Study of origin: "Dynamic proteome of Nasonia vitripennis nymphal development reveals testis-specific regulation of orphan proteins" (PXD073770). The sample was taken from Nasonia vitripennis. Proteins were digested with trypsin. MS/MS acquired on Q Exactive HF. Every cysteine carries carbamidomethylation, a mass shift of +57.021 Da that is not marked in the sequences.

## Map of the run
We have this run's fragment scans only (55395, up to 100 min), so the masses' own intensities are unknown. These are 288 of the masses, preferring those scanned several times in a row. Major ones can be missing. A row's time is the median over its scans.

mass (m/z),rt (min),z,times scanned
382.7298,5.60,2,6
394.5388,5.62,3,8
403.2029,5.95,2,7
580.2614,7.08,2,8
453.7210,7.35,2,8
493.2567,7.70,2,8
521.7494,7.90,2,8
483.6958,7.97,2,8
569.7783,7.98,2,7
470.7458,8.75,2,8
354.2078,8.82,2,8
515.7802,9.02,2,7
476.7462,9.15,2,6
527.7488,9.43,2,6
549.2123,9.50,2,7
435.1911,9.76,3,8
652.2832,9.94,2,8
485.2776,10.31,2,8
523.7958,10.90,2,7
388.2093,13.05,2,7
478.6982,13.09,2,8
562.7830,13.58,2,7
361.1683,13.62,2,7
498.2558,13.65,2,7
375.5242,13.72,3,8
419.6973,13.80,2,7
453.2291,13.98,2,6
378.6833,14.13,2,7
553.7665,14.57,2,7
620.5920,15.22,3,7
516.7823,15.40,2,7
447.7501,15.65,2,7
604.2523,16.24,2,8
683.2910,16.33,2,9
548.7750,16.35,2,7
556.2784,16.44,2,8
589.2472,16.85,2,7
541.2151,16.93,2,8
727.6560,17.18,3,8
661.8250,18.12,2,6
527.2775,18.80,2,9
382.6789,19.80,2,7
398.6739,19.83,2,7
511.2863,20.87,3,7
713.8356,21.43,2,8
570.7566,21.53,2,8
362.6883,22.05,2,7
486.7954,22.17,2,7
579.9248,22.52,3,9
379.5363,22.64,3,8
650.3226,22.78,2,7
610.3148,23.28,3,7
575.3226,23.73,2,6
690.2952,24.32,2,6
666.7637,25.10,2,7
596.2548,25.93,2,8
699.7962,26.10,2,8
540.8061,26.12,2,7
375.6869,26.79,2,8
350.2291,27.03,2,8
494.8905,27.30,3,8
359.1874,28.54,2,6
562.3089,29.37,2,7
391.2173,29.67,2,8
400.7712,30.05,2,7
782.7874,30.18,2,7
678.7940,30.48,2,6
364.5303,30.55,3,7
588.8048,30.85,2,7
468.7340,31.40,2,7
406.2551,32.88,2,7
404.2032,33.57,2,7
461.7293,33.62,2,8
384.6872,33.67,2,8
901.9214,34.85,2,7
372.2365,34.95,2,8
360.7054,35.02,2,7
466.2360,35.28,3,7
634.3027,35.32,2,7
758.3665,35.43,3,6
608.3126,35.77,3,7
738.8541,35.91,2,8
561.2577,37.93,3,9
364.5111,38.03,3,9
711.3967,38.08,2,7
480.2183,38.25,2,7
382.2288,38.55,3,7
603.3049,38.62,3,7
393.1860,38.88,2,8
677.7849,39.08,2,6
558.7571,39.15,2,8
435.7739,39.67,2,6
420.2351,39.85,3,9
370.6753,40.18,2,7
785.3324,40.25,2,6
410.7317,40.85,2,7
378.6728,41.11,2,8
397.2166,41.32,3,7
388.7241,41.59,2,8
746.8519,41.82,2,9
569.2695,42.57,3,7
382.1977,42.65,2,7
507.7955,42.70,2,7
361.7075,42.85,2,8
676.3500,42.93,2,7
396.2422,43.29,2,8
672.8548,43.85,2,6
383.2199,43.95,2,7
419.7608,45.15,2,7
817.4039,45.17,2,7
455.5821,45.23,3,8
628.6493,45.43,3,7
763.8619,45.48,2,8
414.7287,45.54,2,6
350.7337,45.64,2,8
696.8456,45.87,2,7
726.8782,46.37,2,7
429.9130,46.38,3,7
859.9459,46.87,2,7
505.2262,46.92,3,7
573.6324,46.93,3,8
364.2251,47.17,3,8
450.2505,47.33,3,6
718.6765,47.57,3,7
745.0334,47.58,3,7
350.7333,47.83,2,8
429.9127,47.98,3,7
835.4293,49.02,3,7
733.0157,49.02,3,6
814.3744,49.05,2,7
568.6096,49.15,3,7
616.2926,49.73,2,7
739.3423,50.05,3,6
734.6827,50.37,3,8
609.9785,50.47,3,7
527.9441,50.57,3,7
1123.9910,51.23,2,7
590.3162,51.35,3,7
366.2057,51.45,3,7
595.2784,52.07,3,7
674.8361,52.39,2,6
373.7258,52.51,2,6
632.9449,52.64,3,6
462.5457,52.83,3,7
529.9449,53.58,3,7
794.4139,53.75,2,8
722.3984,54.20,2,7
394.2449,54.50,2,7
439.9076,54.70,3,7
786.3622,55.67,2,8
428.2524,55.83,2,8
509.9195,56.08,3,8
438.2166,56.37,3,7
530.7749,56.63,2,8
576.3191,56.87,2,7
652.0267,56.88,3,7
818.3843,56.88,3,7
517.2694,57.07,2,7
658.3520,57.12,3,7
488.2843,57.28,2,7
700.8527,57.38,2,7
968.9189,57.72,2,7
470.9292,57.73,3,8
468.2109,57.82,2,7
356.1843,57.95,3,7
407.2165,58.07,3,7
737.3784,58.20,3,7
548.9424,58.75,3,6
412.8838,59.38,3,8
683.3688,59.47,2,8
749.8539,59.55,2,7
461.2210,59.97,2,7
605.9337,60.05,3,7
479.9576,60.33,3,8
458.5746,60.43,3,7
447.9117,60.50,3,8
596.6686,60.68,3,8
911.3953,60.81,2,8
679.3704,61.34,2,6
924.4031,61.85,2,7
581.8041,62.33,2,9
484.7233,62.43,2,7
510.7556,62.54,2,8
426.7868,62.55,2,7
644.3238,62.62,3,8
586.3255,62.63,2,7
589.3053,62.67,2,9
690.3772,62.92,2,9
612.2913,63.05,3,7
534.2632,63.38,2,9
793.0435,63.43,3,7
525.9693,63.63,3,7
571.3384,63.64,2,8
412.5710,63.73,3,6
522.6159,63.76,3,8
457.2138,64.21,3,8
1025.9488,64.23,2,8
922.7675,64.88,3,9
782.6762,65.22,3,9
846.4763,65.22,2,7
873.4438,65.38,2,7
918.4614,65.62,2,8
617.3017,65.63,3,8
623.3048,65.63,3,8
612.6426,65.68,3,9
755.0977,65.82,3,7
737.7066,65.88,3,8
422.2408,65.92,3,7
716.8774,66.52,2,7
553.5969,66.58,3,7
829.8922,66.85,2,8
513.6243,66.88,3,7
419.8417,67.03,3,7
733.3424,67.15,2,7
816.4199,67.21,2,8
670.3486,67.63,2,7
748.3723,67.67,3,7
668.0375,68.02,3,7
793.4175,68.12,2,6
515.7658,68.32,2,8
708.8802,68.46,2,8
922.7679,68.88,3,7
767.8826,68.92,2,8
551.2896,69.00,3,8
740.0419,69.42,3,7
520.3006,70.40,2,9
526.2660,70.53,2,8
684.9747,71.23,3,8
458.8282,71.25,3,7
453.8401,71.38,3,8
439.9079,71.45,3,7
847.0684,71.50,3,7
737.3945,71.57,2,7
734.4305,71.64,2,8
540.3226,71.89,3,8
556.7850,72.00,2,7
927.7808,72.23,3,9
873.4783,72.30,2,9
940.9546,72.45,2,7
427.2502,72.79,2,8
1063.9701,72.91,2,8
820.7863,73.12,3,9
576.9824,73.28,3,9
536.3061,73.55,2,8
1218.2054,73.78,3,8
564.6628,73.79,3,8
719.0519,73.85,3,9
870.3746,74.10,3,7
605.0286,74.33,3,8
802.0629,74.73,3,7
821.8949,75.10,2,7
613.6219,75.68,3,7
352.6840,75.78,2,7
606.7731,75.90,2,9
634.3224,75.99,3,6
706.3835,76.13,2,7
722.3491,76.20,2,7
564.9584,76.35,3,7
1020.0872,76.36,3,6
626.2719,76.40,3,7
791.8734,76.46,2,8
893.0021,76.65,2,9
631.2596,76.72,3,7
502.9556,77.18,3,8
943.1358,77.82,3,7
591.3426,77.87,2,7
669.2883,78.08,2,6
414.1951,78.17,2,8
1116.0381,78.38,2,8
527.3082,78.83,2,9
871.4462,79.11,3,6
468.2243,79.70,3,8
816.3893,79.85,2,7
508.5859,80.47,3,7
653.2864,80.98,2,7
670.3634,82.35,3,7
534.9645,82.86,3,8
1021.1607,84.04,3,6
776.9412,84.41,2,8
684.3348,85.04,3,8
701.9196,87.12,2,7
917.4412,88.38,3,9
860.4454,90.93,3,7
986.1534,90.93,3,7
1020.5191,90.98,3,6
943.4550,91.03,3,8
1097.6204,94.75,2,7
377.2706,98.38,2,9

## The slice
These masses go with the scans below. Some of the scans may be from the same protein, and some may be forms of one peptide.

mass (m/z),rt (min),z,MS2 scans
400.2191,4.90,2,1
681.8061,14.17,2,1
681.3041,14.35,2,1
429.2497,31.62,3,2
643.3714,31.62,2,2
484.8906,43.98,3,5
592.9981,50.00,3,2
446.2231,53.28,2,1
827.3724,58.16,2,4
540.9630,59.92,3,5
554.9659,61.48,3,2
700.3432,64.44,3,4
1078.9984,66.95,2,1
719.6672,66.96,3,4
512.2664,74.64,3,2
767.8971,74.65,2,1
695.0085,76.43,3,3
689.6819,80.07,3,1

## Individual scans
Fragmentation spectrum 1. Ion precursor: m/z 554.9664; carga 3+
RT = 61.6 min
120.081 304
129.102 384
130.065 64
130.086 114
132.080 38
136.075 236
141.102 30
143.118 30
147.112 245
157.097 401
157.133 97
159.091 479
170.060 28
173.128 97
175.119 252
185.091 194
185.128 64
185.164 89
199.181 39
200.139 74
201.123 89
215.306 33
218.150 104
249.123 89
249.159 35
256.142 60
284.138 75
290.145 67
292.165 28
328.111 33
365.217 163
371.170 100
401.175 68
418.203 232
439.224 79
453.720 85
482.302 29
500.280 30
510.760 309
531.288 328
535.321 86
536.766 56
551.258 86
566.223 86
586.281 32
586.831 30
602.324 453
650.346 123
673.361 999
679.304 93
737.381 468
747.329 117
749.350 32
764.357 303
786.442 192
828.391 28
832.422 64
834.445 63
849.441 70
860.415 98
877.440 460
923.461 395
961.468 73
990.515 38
Assignments:
175.12	y1 +R
290.15	y2 +D
418.20	y3 +Q
531.29	y4 +L
602.32	y5 +A
673.36	y6 +A
786.44	y7 +L
292.17	b2 +KY
764.36	b6
877.44	b7 +L
439.22	b7^2
990.52	b8 +L
401.18	y3-NH3
747.33	b6-NH3
860.42	b7-NH3
365.22	a3
849.44	a7
157.13	int. LA-CO
185.13	int. LA
136.08	imm(Y)
Match: KYTQENLLAALQDR 0.99
Source protein: Nucleosome assembly protein 1-like 4 (A0A7M6UCW4)

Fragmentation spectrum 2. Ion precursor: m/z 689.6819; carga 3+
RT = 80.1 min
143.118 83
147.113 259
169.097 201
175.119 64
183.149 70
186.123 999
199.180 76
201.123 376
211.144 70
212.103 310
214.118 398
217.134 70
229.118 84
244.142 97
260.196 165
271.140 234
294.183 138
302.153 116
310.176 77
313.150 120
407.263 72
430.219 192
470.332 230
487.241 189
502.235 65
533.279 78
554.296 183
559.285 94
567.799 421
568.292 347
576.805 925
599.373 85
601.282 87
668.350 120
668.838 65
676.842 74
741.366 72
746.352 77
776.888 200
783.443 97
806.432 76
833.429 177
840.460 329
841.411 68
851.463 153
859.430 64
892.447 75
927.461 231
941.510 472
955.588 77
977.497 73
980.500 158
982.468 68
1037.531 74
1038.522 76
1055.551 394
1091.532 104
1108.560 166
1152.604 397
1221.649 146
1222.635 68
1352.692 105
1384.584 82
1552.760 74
Assignments:
147.11	y1 +K
260.20	y2 +L
470.33	y4 +PI
599.37	y5 +E
851.46	y7 +HD
980.50	y8 +E
1108.56	y9 +Q
1221.65	y10 +L
1352.69	y11 +M
676.84	y11^2
741.37	y12^2 +E
1552.76	y13 +A
776.89	y13^2
833.43	y14^2 +L
927.46	y16^2 +GM
214.12	b2 +NV
271.14	b3 +G
1091.53	y9-NH3
568.29	b6-H2O
186.12	a2
302.15	int. GML
502.24	int. EMLQ
Match: NVGMLAEMLQEHDEPILK 0.99
Source protein: Nucleosome assembly protein 1-like 4 (A0A7M6UCW4)

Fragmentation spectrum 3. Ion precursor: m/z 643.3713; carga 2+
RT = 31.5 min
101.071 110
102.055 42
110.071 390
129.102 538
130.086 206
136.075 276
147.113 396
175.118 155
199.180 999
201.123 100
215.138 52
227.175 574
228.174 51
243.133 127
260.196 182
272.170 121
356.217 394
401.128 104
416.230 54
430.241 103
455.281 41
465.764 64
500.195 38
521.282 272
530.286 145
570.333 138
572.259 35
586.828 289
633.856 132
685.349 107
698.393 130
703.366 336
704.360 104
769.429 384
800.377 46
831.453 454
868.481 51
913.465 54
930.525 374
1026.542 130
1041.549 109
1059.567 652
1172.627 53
Assignments:
147.11	y1 +K
260.20	y2 +I
703.37	y6
831.45	y7 +K
416.23	y7^2
930.53	y8 +V
465.76	y8^2
1059.57	y9 +E
530.29	y9^2
586.83	y10^2 +I
227.18	b2 +II
356.22	b3 +E
455.28	b4 +V
1026.54	b9
129.10	y1-H2O
130.09	y1-NH3
685.35	y6-H2O
1041.55	y9-H2O
521.28	y9-H2O^2
199.18	a2
215.14	int. IE-CO
243.13	int. IE
101.07	imm(Q)
102.06	imm(E)
Match: IIEVKDEAQIK 0.99
Source protein: Nucleosome assembly protein 1-like 4 (A0A7M6UCW4)

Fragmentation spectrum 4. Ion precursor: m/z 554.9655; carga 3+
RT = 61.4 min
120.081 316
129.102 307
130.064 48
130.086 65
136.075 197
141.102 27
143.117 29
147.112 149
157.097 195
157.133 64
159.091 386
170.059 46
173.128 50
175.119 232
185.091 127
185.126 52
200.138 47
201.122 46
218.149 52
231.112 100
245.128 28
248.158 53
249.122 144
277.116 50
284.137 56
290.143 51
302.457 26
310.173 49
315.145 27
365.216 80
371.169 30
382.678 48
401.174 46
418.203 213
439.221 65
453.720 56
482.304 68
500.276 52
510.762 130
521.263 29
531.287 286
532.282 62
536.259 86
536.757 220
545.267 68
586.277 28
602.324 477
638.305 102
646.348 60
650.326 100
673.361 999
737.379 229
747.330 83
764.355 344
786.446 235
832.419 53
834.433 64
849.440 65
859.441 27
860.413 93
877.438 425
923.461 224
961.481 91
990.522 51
The same precursor as scan 1 and at about the same time. Shared peaks include that scan's b8, y1, y2, y3, y4, y5, y6 and y7.
Assignments:
175.12	y1 +R
290.14	y2 +D
418.20	y3 +Q
531.29	y4 +L
602.32	y5 +A
673.36	y6 +A
786.45	y7 +L
764.36	b6
382.68	b6^2
877.44	b7 +L
439.22	b7^2
990.52	b8 +L
401.17	y3-NH3
747.33	b6-NH3
860.41	b7-NH3
365.22	a3
849.44	a7
157.13	int. LA-CO
185.13	int. LA
136.08	imm(Y)
Match: KYTQENLLAALQDR 0.99
Source protein: Nucleosome assembly protein 1-like 4 (A0A7M6UCW4)

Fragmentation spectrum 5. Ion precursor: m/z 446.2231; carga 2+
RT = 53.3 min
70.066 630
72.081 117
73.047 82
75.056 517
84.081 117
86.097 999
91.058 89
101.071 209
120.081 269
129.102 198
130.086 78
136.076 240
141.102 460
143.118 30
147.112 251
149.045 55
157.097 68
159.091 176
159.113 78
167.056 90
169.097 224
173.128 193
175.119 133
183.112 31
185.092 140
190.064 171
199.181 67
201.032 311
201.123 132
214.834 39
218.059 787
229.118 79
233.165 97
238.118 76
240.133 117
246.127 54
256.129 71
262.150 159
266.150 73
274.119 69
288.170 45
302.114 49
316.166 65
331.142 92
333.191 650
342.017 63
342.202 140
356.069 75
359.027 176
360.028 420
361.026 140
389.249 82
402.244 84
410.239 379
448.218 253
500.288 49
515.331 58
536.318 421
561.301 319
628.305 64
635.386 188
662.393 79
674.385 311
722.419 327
Assignments:
147.11	y1 +K
333.19	y2 +W
448.22	y3 +D
561.30	y4 +I
674.39	y5 +I
218.06	b2 +GC
331.14	b3 +I
129.10	y1-H2O
130.09	y1-NH3
316.17	y2-NH3
190.06	a2
342.20	int. IID
84.08	imm(K-NH3)
86.10	imm(L/I)
159.09	imm(W)
Match: GCIIDWK 0.98
Source protein: Nucleosome assembly protein 1-like 4 (A0A7M6UCW4)
Probable co-eluting peptide: APSVFTLR [z=2] - b2 169.10, y1 175.12, b3 256.13, y3 389.25, y4 536.32, y5 635.39, y6 722.42

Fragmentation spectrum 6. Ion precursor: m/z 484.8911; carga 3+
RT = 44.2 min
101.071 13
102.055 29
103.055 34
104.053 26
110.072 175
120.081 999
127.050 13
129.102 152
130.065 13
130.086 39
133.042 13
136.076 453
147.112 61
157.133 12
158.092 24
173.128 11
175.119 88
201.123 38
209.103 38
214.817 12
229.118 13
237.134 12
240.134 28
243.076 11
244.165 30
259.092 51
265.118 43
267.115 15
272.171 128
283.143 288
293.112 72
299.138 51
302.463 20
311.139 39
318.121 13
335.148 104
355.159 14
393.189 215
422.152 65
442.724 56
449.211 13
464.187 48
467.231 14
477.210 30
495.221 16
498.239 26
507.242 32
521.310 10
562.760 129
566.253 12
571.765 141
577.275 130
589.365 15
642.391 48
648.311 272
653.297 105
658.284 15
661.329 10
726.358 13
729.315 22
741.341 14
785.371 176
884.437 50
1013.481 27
Assignments:
175.12	y1 +R
335.15	y2 +C
464.19	y3 +E
577.28	y4 +L
648.31	y5 +A
785.37	y6 +H
393.19	y6^2
884.44	y7 +V
442.72	y7^2
1013.48	y8 +E
507.24	y8^2
571.77	y9^2 +E
653.30	y10^2 +Y
311.14	b2 +FY
158.09	y1-NH3
318.12	y2-NH3
498.24	y8-H2O^2
562.76	y9-H2O^2
283.14	a2
201.12	int. EV-CO
209.10	int. HA
229.12	int. EV
237.13	int. VH
259.09	int. EE
265.12	int. YE-CO
293.11	int. YE
422.15	int. YEE
495.22	int. EEVH
102.06	imm(E)
110.07	imm(H)
120.08	imm(F)
133.04	imm(C(cam))
136.08	imm(Y)
Match: FYEEVHALECR 0.99
Source protein: Nucleosome assembly protein 1-like 4 (A0A7M6UCW4)

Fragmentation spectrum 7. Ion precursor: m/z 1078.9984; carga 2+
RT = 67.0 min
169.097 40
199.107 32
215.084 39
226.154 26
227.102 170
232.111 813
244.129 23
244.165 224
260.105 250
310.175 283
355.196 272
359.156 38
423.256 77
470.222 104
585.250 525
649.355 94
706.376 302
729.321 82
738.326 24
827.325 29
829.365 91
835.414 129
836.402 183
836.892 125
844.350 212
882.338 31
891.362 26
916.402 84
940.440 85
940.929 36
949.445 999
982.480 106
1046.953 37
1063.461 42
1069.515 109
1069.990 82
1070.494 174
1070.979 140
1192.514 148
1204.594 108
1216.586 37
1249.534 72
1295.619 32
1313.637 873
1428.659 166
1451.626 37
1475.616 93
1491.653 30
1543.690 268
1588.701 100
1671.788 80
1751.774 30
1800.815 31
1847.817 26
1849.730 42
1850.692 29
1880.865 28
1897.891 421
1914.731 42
Assignments:
310.18	y2 +YK
423.26	y3 +I
649.36	y5 +PE
706.38	y6 +G
835.41	y7 +E
982.48	y8 +F
1069.52	y9 +S
1216.59	y10 +F
1313.64	y11 +P
1428.66	y12 +D
1543.69	y13 +D
1671.79	y14 +K
836.40	y14^2
1800.82	y15 +E
1897.89	y16 +P
949.45	y16^2
260.11	b2 +CV
729.32	b6
844.35	b7 +D
1451.63	b12
1847.82	b16
1295.62	y11-H2O
1880.87	y16-NH3
940.44	y16-H2O^2
940.93	y16-NH3^2
827.33	b7-NH3
232.11	a2
1069.99	prec-H2O^2
199.11	int. PE-CO
227.10	int. PE
244.13	int. KD
355.20	int. PEK
359.16	int. KDD
470.22	int. PEKD
585.25	int. PEKDD
1070.49	prec-H2O^2 13C
Match: CVPEKDDPFSFEGPEIYK 0.99
Source protein: Nucleosome assembly protein 1-like 4 (A0A7M6UCW4)

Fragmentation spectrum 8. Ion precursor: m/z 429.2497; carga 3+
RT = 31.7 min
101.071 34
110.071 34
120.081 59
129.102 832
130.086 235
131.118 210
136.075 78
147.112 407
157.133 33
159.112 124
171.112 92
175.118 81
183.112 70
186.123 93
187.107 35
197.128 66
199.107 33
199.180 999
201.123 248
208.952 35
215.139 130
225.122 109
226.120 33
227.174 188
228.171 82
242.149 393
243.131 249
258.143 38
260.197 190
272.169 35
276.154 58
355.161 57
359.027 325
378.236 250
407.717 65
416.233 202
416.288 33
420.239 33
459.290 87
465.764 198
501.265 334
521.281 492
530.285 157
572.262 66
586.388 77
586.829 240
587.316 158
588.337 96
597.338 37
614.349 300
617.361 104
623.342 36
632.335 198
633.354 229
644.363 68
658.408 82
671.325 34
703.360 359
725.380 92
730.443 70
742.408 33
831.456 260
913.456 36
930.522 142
The same neutral mass as scan 3, at another charge and at about the same time. Recurring here: scan 3's y2, y6, y7, y7^2, y8, y8^2, y9^2 and y10^2.
Assignments:
147.11	y1 +K
260.20	y2 +I
459.29	y4 +AQ
588.34	y5 +E
703.36	y6 +D
831.46	y7 +K
416.23	y7^2
930.52	y8 +V
465.76	y8^2
530.29	y9^2 +E
586.83	y10^2 +I
227.17	b2 +II
129.10	y1-H2O
130.09	y1-NH3
407.72	y7-NH3^2
521.28	y9-H2O^2
199.18	a2
215.14	int. IE-CO
225.12	int. IE-H2O
228.17	int. VK
242.15	int. QI
243.13	int. IE
101.07	imm(Q)
Match: IIEVKDEAQIK 0.99
Source protein: Nucleosome assembly protein 1-like 4 (A0A7M6UCW4)

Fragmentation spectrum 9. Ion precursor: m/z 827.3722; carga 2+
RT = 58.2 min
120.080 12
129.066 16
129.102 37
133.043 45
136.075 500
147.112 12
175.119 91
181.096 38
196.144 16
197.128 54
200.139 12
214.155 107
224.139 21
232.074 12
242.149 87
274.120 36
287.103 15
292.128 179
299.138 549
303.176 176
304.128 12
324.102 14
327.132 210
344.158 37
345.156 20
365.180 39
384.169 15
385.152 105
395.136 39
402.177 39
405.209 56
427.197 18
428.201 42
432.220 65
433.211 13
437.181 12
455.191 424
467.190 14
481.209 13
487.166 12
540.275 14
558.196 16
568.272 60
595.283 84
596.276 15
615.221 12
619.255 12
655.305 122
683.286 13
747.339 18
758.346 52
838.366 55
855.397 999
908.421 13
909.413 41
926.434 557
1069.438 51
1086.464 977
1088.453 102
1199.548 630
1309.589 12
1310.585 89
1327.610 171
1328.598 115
Assignments:
175.12	y1 +R
303.18	y2 +Q
432.22	y3 +E
595.28	y4 +Y
758.35	y5 +Y
855.40	y6 +P
428.20	y6^2
926.43	y7 +A
1086.46	y8 +C
1199.55	y9 +L
1327.61	y10 +Q
327.13	b2 +YY
455.19	b3 +Q
568.27	b4 +L
838.37	y6-NH3
908.42	y7-H2O
909.41	y7-NH3
1069.44	y8-NH3
1309.59	y10-H2O
1310.59	y10-NH3
655.31	y10-H2O^2
437.18	b3-H2O
299.14	a2
427.20	a3
214.16	int. QL-CO
232.07	int. CA
242.15	int. QL
274.12	int. LC
292.13	int. YQ
345.16	int. LCA
402.18	int. QLC
405.21	int. YQL
133.04	imm(C(cam))
136.08	imm(Y)
Match: YYQLCAPYYEQR 0.99
Source protein: Nucleosome assembly protein 1-like 4 (A0A7M6UCW4)

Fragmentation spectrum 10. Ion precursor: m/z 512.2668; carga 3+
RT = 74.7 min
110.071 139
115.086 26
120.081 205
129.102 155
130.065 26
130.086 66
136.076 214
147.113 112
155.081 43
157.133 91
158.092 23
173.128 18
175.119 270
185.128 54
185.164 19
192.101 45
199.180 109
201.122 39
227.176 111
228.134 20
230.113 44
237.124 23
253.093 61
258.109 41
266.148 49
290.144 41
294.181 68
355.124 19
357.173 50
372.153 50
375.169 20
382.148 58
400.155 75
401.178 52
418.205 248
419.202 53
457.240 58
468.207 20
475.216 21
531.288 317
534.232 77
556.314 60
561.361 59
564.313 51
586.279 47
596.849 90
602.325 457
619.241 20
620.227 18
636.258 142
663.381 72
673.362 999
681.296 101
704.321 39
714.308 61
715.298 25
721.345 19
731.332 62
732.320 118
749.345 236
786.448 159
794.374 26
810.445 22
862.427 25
Against scan 4, this peptide measures about 128.10 Da lighter. Shared peaks include that scan's y1, y2, y3, y4, y5, y6 and y7. Shifted by that mass: that scan's b6 to 636.26 (b5 here), b7 to 749.35 (b6 here), b8 to 862.43 (b7 here).
Assignments:
175.12	y1 +R
290.14	y2 +D
418.21	y3 +Q
531.29	y4 +L
266.15	y4^2
602.33	y5 +A
673.36	y6 +A
786.45	y7 +L
636.26	b5
749.35	b6 +L
862.43	b7 +L
158.09	y1-NH3
401.18	y3-NH3
375.17	b3-H2O
619.24	b5-NH3
731.33	b6-H2O
732.32	b6-NH3
237.12	a2
157.13	int. LA-CO
185.13	int. LA
199.18	int. LL-CO
227.18	int. LL
228.13	int. NL
230.11	int. TQ
258.11	int. QE
357.17	int. ENL
372.15	int. QEN
136.08	imm(Y)
Match: YTQENLLAALQDR 0.99
Source protein: Nucleosome assembly protein 1-like 4 (A0A7M6UCW4)

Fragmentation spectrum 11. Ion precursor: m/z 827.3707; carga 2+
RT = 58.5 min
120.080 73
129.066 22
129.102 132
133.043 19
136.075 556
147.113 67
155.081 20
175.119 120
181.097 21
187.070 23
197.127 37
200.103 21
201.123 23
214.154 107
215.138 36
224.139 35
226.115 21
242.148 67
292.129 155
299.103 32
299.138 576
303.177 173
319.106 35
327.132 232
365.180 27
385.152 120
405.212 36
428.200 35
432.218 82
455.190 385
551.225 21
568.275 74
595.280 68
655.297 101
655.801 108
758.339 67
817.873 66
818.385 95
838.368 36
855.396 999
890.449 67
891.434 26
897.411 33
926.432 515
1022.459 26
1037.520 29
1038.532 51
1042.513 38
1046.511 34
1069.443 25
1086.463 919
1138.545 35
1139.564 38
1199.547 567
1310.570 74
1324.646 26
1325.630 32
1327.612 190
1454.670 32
The same precursor as scan 9 and at about the same time. Recurring here: scan 9's y4, y5, y6, y6^2, y7, y8, y9 and y10.
Assignments:
175.12	y1 +R
303.18	y2 +Q
432.22	y3 +E
595.28	y4 +Y
758.34	y5 +Y
855.40	y6 +P
428.20	y6^2
926.43	y7 +A
1086.46	y8 +C
1199.55	y9 +L
1327.61	y10 +Q
327.13	b2 +YY
455.19	b3 +Q
568.28	b4 +L
838.37	y6-NH3
1069.44	y8-NH3
1310.57	y10-NH3
655.30	y10-H2O^2
299.14	a2
214.15	int. QL-CO
242.15	int. QL
292.13	int. YQ
405.21	int. YQL
133.04	imm(C(cam))
136.08	imm(Y)
655.80	y10-H2O^2 13C
Match: YYQLCAPYYEQR 0.99
Source protein: Nucleosome assembly protein 1-like 4 (A0A7M6UCW4)

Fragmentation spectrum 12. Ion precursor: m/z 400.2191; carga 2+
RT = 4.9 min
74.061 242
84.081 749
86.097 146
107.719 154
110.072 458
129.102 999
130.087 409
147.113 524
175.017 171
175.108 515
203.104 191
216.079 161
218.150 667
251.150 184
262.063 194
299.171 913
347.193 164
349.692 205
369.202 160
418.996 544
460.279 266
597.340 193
Assignments:
147.11	y1 +K
218.15	y2 +A
347.19	y3 +E
460.28	y4 +I
597.34	y5 +H
299.17	y5^2
349.69	y6^2 +T
203.10	b2 +TT
129.10	y1-H2O
130.09	y1-NH3
74.06	a1
175.11	a2
251.15	int. HI
84.08	imm(K-NH3)
86.10	imm(L/I)
110.07	imm(H)
Match: TTHIEAK 0.99
Source protein: Nucleosome assembly protein 1-like 4 (A0A7M6UCW4)

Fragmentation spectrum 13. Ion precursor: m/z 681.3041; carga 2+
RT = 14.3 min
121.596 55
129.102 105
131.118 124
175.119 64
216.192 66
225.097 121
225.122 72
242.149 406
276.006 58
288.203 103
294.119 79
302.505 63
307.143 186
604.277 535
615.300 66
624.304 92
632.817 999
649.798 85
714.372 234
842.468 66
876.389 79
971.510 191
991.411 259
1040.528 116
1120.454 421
Assignments:
307.14	y2 +CK
604.28	y5 +PAE
876.39	y8 +GSQ
991.41	y9 +D
1120.45	y10 +E
242.15	b2 +LQ
129.10	y1-H2O
225.12	b2-NH3
Match: LQEDGSQPAECK 0.90
Source protein: Nucleosome assembly protein 1-like 4 (A0A7M6UCW4)

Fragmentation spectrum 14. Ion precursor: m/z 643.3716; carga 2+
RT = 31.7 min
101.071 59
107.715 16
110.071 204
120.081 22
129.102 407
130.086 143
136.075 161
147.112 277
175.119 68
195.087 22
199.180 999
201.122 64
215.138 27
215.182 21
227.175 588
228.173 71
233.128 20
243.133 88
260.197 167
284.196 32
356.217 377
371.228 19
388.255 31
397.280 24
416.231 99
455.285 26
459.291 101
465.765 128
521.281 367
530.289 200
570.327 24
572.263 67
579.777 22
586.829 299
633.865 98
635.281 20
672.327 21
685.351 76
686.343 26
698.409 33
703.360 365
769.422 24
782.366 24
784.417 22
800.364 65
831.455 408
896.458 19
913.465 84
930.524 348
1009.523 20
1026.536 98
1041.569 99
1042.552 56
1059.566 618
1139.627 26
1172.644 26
Same precursor as scan 3 and at about the same time. The peaks in common include scan 3's y6, y7, y7^2, y8, y8^2, y9, y9^2 and y10^2.
Assignments:
147.11	y1 +K
260.20	y2 +I
388.26	y3 +Q
459.29	y4 +A
703.36	y6 +DE
831.46	y7 +K
416.23	y7^2
930.52	y8 +V
465.77	y8^2
1059.57	y9 +E
530.29	y9^2
1172.64	y10 +I
586.83	y10^2
227.18	b2 +II
356.22	b3 +E
455.29	b4 +V
698.41	b6 +KD
1026.54	b9 +EAQ
1139.63	b10 +I
129.10	y1-H2O
130.09	y1-NH3
371.23	y3-NH3
685.35	y6-H2O
521.28	y9-H2O^2
1009.52	b9-NH3
199.18	a2
215.14	int. IE-CO
243.13	int. IE
101.07	imm(Q)
Match: IIEVKDEAQIK 0.99
Source protein: Nucleosome assembly protein 1-like 4 (A0A7M6UCW4)

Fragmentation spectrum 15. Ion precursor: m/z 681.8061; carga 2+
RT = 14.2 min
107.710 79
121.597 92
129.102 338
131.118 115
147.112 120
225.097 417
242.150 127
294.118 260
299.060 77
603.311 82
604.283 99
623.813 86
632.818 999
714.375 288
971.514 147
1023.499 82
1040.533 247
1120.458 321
Assignments:
147.11	y1 +K
604.28	y5
1120.46	y10
242.15	b2 +LQ
129.10	y1-H2O
Match: LQEDGSQPAECK via the M+1 peak 0.85; alternatively none of these 0.15
Source protein: Nucleosome assembly protein 1-like 4 (A0A7M6UCW4)

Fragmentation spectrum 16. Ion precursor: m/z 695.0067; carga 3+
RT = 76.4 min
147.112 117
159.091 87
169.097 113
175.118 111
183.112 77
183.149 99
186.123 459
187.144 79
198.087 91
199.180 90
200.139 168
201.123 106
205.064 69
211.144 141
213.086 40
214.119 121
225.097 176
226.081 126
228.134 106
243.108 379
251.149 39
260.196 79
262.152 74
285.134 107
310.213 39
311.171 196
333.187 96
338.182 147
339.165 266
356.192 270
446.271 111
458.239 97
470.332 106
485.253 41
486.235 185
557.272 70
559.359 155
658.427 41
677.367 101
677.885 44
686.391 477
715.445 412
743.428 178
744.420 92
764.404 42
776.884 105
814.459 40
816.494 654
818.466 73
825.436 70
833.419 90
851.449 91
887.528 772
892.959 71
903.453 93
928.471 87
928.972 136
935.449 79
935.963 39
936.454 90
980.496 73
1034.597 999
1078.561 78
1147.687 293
Against scan 2, the neutral mass is about 15.97 Da heavier. Recurring here: scan 2's b2, y1, y2, y4, y7, y8, y13^2 and y14^2. Moved by the same mass, divided by the ion's charge: that scan's y16^2 to 935.45.
Assignments:
147.11	y1 +K
260.20	y2 +L
187.14	y3^2 +I
470.33	y4 +P
851.45	y7 +HDE
980.50	y8 +E
776.88	y13^2
833.42	y14^2 +L
935.45	y16^2 +GM[Oxidation]
214.12	b2 +NV
903.45	y16-CH4SO^2
186.12	a2
Match: NVGM[Oxidation]LAEMLQEHDEPILK 0.85; alternatively none of these 0.15
Source protein: Nucleosome assembly protein 1-like 4 (A0A7M6UCW4)
Probable co-eluting peptide: QNIFATGVILASR [z=2] - y1 175.12, b2 243.11, y2 262.15, y3 333.19, b3 356.19, y4 446.27, y6 658.43, y7 715.45, y8 816.49, y9 887.53, y10 1034.60

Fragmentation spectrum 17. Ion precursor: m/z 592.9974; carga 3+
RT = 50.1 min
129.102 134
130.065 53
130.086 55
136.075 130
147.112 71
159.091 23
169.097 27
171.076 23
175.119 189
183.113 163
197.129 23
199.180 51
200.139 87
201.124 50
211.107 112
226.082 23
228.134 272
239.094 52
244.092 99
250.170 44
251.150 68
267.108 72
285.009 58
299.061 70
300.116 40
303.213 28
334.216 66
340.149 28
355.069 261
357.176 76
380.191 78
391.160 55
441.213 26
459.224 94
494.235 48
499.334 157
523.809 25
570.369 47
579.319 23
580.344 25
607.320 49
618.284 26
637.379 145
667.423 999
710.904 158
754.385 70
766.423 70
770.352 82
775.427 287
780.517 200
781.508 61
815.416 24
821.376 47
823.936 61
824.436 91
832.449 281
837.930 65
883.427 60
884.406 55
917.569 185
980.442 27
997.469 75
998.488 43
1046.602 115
Assignments:
175.12	y1 +R
303.21	y2 +K
499.33	y4 +PV
250.17	y4^2
570.37	y5 +A
667.42	y6 +P
334.22	y6^2
780.52	y7 +L
917.57	y8 +H
1046.60	y9 +E
523.81	y9^2
580.34	y10^2 +I
637.38	y11^2 +N
710.90	y12^2 +F
775.43	y13^2 +E
832.45	y14^2 +N
228.13	b2 +LN
357.18	b3 +E
618.28	b5 +FN
997.47	b8 +IEH
766.42	y13-H2O^2
823.94	y14-NH3^2
211.11	b2-NH3
340.15	b3-NH3
980.44	b8-NH3
200.14	a2
169.10	int. PA
197.13	int. PV
226.08	int. NE-H2O
244.09	int. NE
251.15	int. HL
267.11	int. EH
380.19	int. IEH
391.16	int. NEF
494.24	int. NIEH
824.44	y14-NH3^2 13C
Match: LNEFNIEHLPAPVKR 0.99
Source protein: Nucleosome assembly protein 1-like 4 (A0A7M6UCW4)

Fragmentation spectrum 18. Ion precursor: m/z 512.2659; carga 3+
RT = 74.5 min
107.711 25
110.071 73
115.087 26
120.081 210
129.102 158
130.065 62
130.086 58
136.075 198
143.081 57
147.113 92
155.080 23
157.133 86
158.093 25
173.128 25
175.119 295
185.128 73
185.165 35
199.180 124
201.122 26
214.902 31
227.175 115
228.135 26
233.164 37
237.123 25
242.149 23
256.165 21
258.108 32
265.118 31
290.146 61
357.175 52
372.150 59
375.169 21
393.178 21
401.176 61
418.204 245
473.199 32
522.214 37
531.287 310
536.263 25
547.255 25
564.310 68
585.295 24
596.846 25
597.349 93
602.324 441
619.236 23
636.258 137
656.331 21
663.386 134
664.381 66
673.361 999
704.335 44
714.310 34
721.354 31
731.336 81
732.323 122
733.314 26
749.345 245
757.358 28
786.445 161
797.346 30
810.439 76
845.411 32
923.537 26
Same precursor as scan 10 and at about the same time. Shared peaks include that scan's b6, y1, y2, y3, y4, y5, y6 and y7.
Assignments:
175.12	y1 +R
290.15	y2 +D
418.20	y3 +Q
531.29	y4 +L
602.32	y5 +A
673.36	y6 +A
786.45	y7 +L
265.12	b2 +YT
393.18	b3 +Q
522.21	b4 +E
636.26	b5 +N
749.35	b6 +L
158.09	y1-NH3
401.18	y3-NH3
585.30	y5-NH3
656.33	y6-NH3
375.17	b3-H2O
619.24	b5-NH3
731.34	b6-H2O
732.32	b6-NH3
237.12	a2
721.35	a6
115.09	int. AA-CO
143.08	int. AA
157.13	int. LA-CO
185.13	int. LA
199.18	int. LL-CO
227.18	int. LL
228.14	int. NL
242.15	int. LQ
256.17	int. LAA
258.11	int. QE
357.18	int. ENL
372.15	int. QEN
473.20	int. TQEN
136.08	imm(Y)
Match: YTQENLLAALQDR 0.99
Source protein: Nucleosome assembly protein 1-like 4 (A0A7M6UCW4)

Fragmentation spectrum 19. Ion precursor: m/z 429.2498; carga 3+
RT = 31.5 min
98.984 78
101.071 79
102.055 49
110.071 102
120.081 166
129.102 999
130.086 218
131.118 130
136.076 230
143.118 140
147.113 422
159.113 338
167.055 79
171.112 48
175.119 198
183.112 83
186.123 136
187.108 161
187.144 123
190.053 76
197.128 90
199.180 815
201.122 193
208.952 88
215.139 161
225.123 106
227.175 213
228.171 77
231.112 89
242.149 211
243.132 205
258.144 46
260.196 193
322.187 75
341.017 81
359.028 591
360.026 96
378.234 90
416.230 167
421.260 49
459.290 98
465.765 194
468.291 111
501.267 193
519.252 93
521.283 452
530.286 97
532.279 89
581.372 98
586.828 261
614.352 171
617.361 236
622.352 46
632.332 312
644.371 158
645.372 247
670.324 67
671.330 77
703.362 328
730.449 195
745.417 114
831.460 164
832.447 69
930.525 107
The same precursor as scan 8 and at about the same time. The peaks in common include that scan's y4, y6, y7, y7^2, y8, y8^2, y9^2 and y10^2.
Assignments:
147.11	y1 +K
260.20	y2 +I
459.29	y4 +AQ
703.36	y6 +DE
831.46	y7 +K
416.23	y7^2
930.53	y8 +V
465.77	y8^2
530.29	y9^2 +E
586.83	y10^2 +I
227.18	b2 +II
129.10	y1-H2O
130.09	y1-NH3
521.28	y9-H2O^2
199.18	a2
101.07	imm(Q)
102.06	imm(E)
Match: IIEVKDEAQIK 0.99
Source protein: Nucleosome assembly protein 1-like 4 (A0A7M6UCW4)

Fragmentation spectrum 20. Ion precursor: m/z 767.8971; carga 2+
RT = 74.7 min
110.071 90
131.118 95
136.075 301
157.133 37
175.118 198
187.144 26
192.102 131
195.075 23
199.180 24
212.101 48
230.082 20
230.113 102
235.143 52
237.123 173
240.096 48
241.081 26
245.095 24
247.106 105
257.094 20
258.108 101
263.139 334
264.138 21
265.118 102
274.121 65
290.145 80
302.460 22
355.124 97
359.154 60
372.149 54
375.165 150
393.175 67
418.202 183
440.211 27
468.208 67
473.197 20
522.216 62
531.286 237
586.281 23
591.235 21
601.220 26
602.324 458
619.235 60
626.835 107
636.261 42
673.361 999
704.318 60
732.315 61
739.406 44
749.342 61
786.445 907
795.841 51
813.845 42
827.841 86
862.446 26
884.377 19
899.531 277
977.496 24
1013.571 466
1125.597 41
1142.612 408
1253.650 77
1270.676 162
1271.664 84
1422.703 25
The same neutral mass as scan 10, at another charge and at about the same time. The peaks in common include that scan's b6, y1, y2, y3, y4, y5, y6 and y7.
Assignments:
175.12	y1 +R
290.15	y2 +D
418.20	y3 +Q
531.29	y4 +L
602.32	y5 +A
673.36	y6 +A
786.45	y7 +L
899.53	y8 +L
1013.57	y9 +N
1142.61	y10 +E
1270.68	y11 +Q
265.12	b2 +YT
393.18	b3 +Q
522.22	b4 +E
636.26	b5 +N
749.34	b6 +L
1125.60	y10-NH3
1253.65	y11-NH3
626.84	y11-H2O^2
247.11	b2-H2O
375.17	b3-H2O
619.24	b5-NH3
732.32	b6-NH3
237.12	a2
212.10	int. TQ-H2O
230.11	int. TQ
240.10	int. QE-H2O
258.11	int. QE
359.15	int. TQE
372.15	int. QEN
473.20	int. TQEN
136.08	imm(Y)
Match: YTQENLLAALQDR 0.99
Source protein: Nucleosome assembly protein 1-like 4 (A0A7M6UCW4)

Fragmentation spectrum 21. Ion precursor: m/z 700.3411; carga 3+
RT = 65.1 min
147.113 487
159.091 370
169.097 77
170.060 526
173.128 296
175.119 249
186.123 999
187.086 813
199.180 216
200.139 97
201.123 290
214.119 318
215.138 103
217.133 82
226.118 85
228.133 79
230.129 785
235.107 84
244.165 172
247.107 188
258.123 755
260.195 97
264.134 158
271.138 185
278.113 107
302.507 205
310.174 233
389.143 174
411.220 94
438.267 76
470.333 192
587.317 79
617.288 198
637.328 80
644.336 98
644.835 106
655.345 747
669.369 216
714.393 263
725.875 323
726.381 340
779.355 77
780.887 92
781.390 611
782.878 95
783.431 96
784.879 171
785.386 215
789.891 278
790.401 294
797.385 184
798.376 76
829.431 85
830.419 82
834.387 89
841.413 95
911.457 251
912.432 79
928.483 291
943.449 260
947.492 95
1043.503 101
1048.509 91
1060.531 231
Relative to scan 16, this peptide measures about 16.00 Da heavier. The peaks in common include that scan's b2, y1, y2 and y4. Moved by the same mass, divided by the ion's charge: that scan's y13^2 to 784.88, y14^2 to 841.41, y16^2 to 943.45.
Assignments:
147.11	y1 +K
260.20	y2 +L
470.33	y4 +PI
714.39	y6 +DE
784.88	y13^2
841.41	y14^2 +L
943.45	y16^2 +GM[Oxidation]
214.12	b2 +NV
271.14	b3 +G
186.12	a2
785.39	y13^2 13C
Match: NVGM[Oxidation]LAEM[Oxidation]LQEHDEPILK 0.90
Source protein: Nucleosome assembly protein 1-like 4 (A0A7M6UCW4)

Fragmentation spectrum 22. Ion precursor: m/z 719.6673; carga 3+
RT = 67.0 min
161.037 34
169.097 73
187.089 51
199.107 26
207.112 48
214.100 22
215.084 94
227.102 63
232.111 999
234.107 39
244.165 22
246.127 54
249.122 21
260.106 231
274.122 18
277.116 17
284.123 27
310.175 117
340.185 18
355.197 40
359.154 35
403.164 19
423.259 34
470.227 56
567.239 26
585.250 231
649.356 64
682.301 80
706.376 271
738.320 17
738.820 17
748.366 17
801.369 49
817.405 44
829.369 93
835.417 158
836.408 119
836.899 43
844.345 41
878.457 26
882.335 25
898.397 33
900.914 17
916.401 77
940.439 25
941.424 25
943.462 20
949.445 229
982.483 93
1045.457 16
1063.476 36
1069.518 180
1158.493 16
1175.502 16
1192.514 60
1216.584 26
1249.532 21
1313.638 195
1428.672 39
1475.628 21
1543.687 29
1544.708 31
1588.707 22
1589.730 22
Same neutral mass as scan 7, at another charge and at about the same time. Shared peaks include scan 7's y7, y8, y9, y10, y11, y12, y13 and y16^2.
Assignments:
310.18	y2 +YK
423.26	y3 +I
649.36	y5 +PE
706.38	y6 +G
835.42	y7 +E
982.48	y8 +F
1069.52	y9 +S
1216.58	y10 +F
1313.64	y11 +P
1428.67	y12 +D
1543.69	y13 +D
900.91	y15^2 +EK
949.45	y16^2 +P
260.11	b2 +CV
844.35	b7
1175.50	b10 +PFS
817.41	y7-H2O
940.44	y16-H2O^2
232.11	a2
199.11	int. PE-CO
227.10	int. PE
249.12	int. FE-CO
277.12	int. FE
284.12	int. EGP
340.19	int. PEI
355.20	int. PEK
359.15	int. KDD
585.25	int. PEKDD
682.30	int. PEKDDP
Match: CVPEKDDPFSFEGPEIYK 0.99
Source protein: Nucleosome assembly protein 1-like 4 (A0A7M6UCW4)

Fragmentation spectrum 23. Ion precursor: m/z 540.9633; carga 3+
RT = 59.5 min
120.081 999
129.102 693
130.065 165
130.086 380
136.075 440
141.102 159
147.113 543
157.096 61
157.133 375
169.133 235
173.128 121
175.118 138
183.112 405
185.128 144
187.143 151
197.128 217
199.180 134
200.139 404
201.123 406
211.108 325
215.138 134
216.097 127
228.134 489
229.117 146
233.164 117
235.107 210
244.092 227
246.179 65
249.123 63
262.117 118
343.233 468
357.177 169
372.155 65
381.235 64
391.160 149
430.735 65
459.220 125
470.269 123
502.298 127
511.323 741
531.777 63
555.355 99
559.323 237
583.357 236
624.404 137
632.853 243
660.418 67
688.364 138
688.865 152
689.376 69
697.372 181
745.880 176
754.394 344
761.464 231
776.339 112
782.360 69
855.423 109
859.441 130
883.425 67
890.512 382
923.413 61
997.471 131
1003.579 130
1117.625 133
Against scan 17, this peptide measures about 156.10 Da lighter. Shared peaks include scan 17's b2, b3 and b8. Shifted by that mass: that scan's y2 to 147.11 (y1 here), y4 to 343.23 (y3 here), y6 to 511.32 (y5 here), y7 to 624.40 (y6 here), y8 to 761.46 (y7 here).
Assignments:
147.11	y1 +K
246.18	y2 +V
343.23	y3 +P
511.32	y5 +PA
624.40	y6 +L
761.46	y7 +H
381.24	y7^2
890.51	y8 +E
1003.58	y9 +I
502.30	y9^2
1117.63	y10 +N
559.32	y10^2
632.85	y11^2 +F
697.37	y12^2 +E
754.39	y13^2 +N
228.13	b2 +LN
357.18	b3 +E
997.47	b8
129.10	y1-H2O
130.09	y1-NH3
688.87	y12-NH3^2
745.88	y13-NH3^2
211.11	b2-NH3
200.14	a2
169.13	int. PV-CO
197.13	int. PV
216.10	int. NE-CO
244.09	int. NE
262.12	int. FN
391.16	int. NEF
120.08	imm(F)
Match: LNEFNIEHLPAPVK 0.99
Source protein: Nucleosome assembly protein 1-like 4 (A0A7M6UCW4)

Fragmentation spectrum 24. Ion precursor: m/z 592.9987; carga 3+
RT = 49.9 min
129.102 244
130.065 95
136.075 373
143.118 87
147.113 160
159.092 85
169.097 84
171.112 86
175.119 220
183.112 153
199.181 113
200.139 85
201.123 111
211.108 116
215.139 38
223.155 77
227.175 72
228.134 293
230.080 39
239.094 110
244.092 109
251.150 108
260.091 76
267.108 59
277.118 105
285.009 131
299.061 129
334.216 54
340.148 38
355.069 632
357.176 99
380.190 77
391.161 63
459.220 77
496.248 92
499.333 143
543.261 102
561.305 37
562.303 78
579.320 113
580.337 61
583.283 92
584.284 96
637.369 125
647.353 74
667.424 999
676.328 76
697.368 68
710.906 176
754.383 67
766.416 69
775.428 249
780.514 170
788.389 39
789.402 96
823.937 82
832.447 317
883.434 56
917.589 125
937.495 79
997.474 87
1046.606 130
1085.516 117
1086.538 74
The same precursor as scan 17 and at about the same time. Shared peaks include scan 17's y6, y6^2, y7, y9, y11^2, y12^2, y13^2 and y14^2.
Assignments:
175.12	y1 +R
499.33	y4 +PVK
667.42	y6 +PA
334.22	y6^2
780.51	y7 +L
1046.61	y9 +EH
637.37	y11^2 +NI
710.91	y12^2 +F
775.43	y13^2 +E
832.45	y14^2 +N
228.13	b2 +LN
357.18	b3 +E
997.47	b8
766.42	y13-H2O^2
823.94	y14-NH3^2
211.11	b2-NH3
340.15	b3-NH3
200.14	a2
169.10	int. PA
223.16	int. HL-CO
244.09	int. NE
251.15	int. HL
267.11	int. EH
277.12	int. EF
380.19	int. IEH
391.16	int. NEF
Match: LNEFNIEHLPAPVKR 0.99
Source protein: Nucleosome assembly protein 1-like 4 (A0A7M6UCW4)

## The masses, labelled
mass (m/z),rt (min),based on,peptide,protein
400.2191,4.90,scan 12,TTHIEAK,Nucleosome assembly protein 1-like 4 (A0A7M6UCW4)
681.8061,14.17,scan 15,LQEDGSQPAECK via the M+1 peak,Nucleosome assembly protein 1-like 4 (A0A7M6UCW4)
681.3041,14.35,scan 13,LQEDGSQPAECK,Nucleosome assembly protein 1-like 4 (A0A7M6UCW4)
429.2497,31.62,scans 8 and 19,IIEVKDEAQIK,Nucleosome assembly protein 1-like 4 (A0A7M6UCW4)
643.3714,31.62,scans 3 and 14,IIEVKDEAQIK,Nucleosome assembly protein 1-like 4 (A0A7M6UCW4)
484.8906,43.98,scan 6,FYEEVHALECR,Nucleosome assembly protein 1-like 4 (A0A7M6UCW4)
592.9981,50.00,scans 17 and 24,LNEFNIEHLPAPVKR,Nucleosome assembly protein 1-like 4 (A0A7M6UCW4)
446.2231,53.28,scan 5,GCIIDWK,Nucleosome assembly protein 1-like 4 (A0A7M6UCW4)
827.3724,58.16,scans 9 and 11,YYQLCAPYYEQR,Nucleosome assembly protein 1-like 4 (A0A7M6UCW4)
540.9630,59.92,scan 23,LNEFNIEHLPAPVK,Nucleosome assembly protein 1-like 4 (A0A7M6UCW4)
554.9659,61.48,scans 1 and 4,KYTQENLLAALQDR,Nucleosome assembly protein 1-like 4 (A0A7M6UCW4)
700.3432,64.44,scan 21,NVGM[Oxidation]LAEM[Oxidation]LQEHDEPILK,Nucleosome assembly protein 1-like 4 (A0A7M6UCW4)
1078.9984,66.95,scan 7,CVPEKDDPFSFEGPEIYK,Nucleosome assembly protein 1-like 4 (A0A7M6UCW4)
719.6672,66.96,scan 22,CVPEKDDPFSFEGPEIYK,Nucleosome assembly protein 1-like 4 (A0A7M6UCW4)
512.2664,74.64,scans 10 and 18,YTQENLLAALQDR,Nucleosome assembly protein 1-like 4 (A0A7M6UCW4)
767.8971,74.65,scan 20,YTQENLLAALQDR,Nucleosome assembly protein 1-like 4 (A0A7M6UCW4)
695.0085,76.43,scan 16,NVGM[Oxidation]LAEMLQEHDEPILK,Nucleosome assembly protein 1-like 4 (A0A7M6UCW4)
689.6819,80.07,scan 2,NVGMLAEMLQEHDEPILK,Nucleosome assembly protein 1-like 4 (A0A7M6UCW4)

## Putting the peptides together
- Scans 1, 2, 3, 4, 5, 6, 7, 8, 9, 10, 11, 12, 13, 14, 15, 16, 17, 18, 19, 20, 21, 22, 23 and 24: 12 peptides of Nucleosome assembly protein 1-like 4 (A0A7M6UCW4). These scans cover residues 28-56, 68-97, 132-142, 165-182, 224-241, 244-250 and 373-384 of its 386 residues.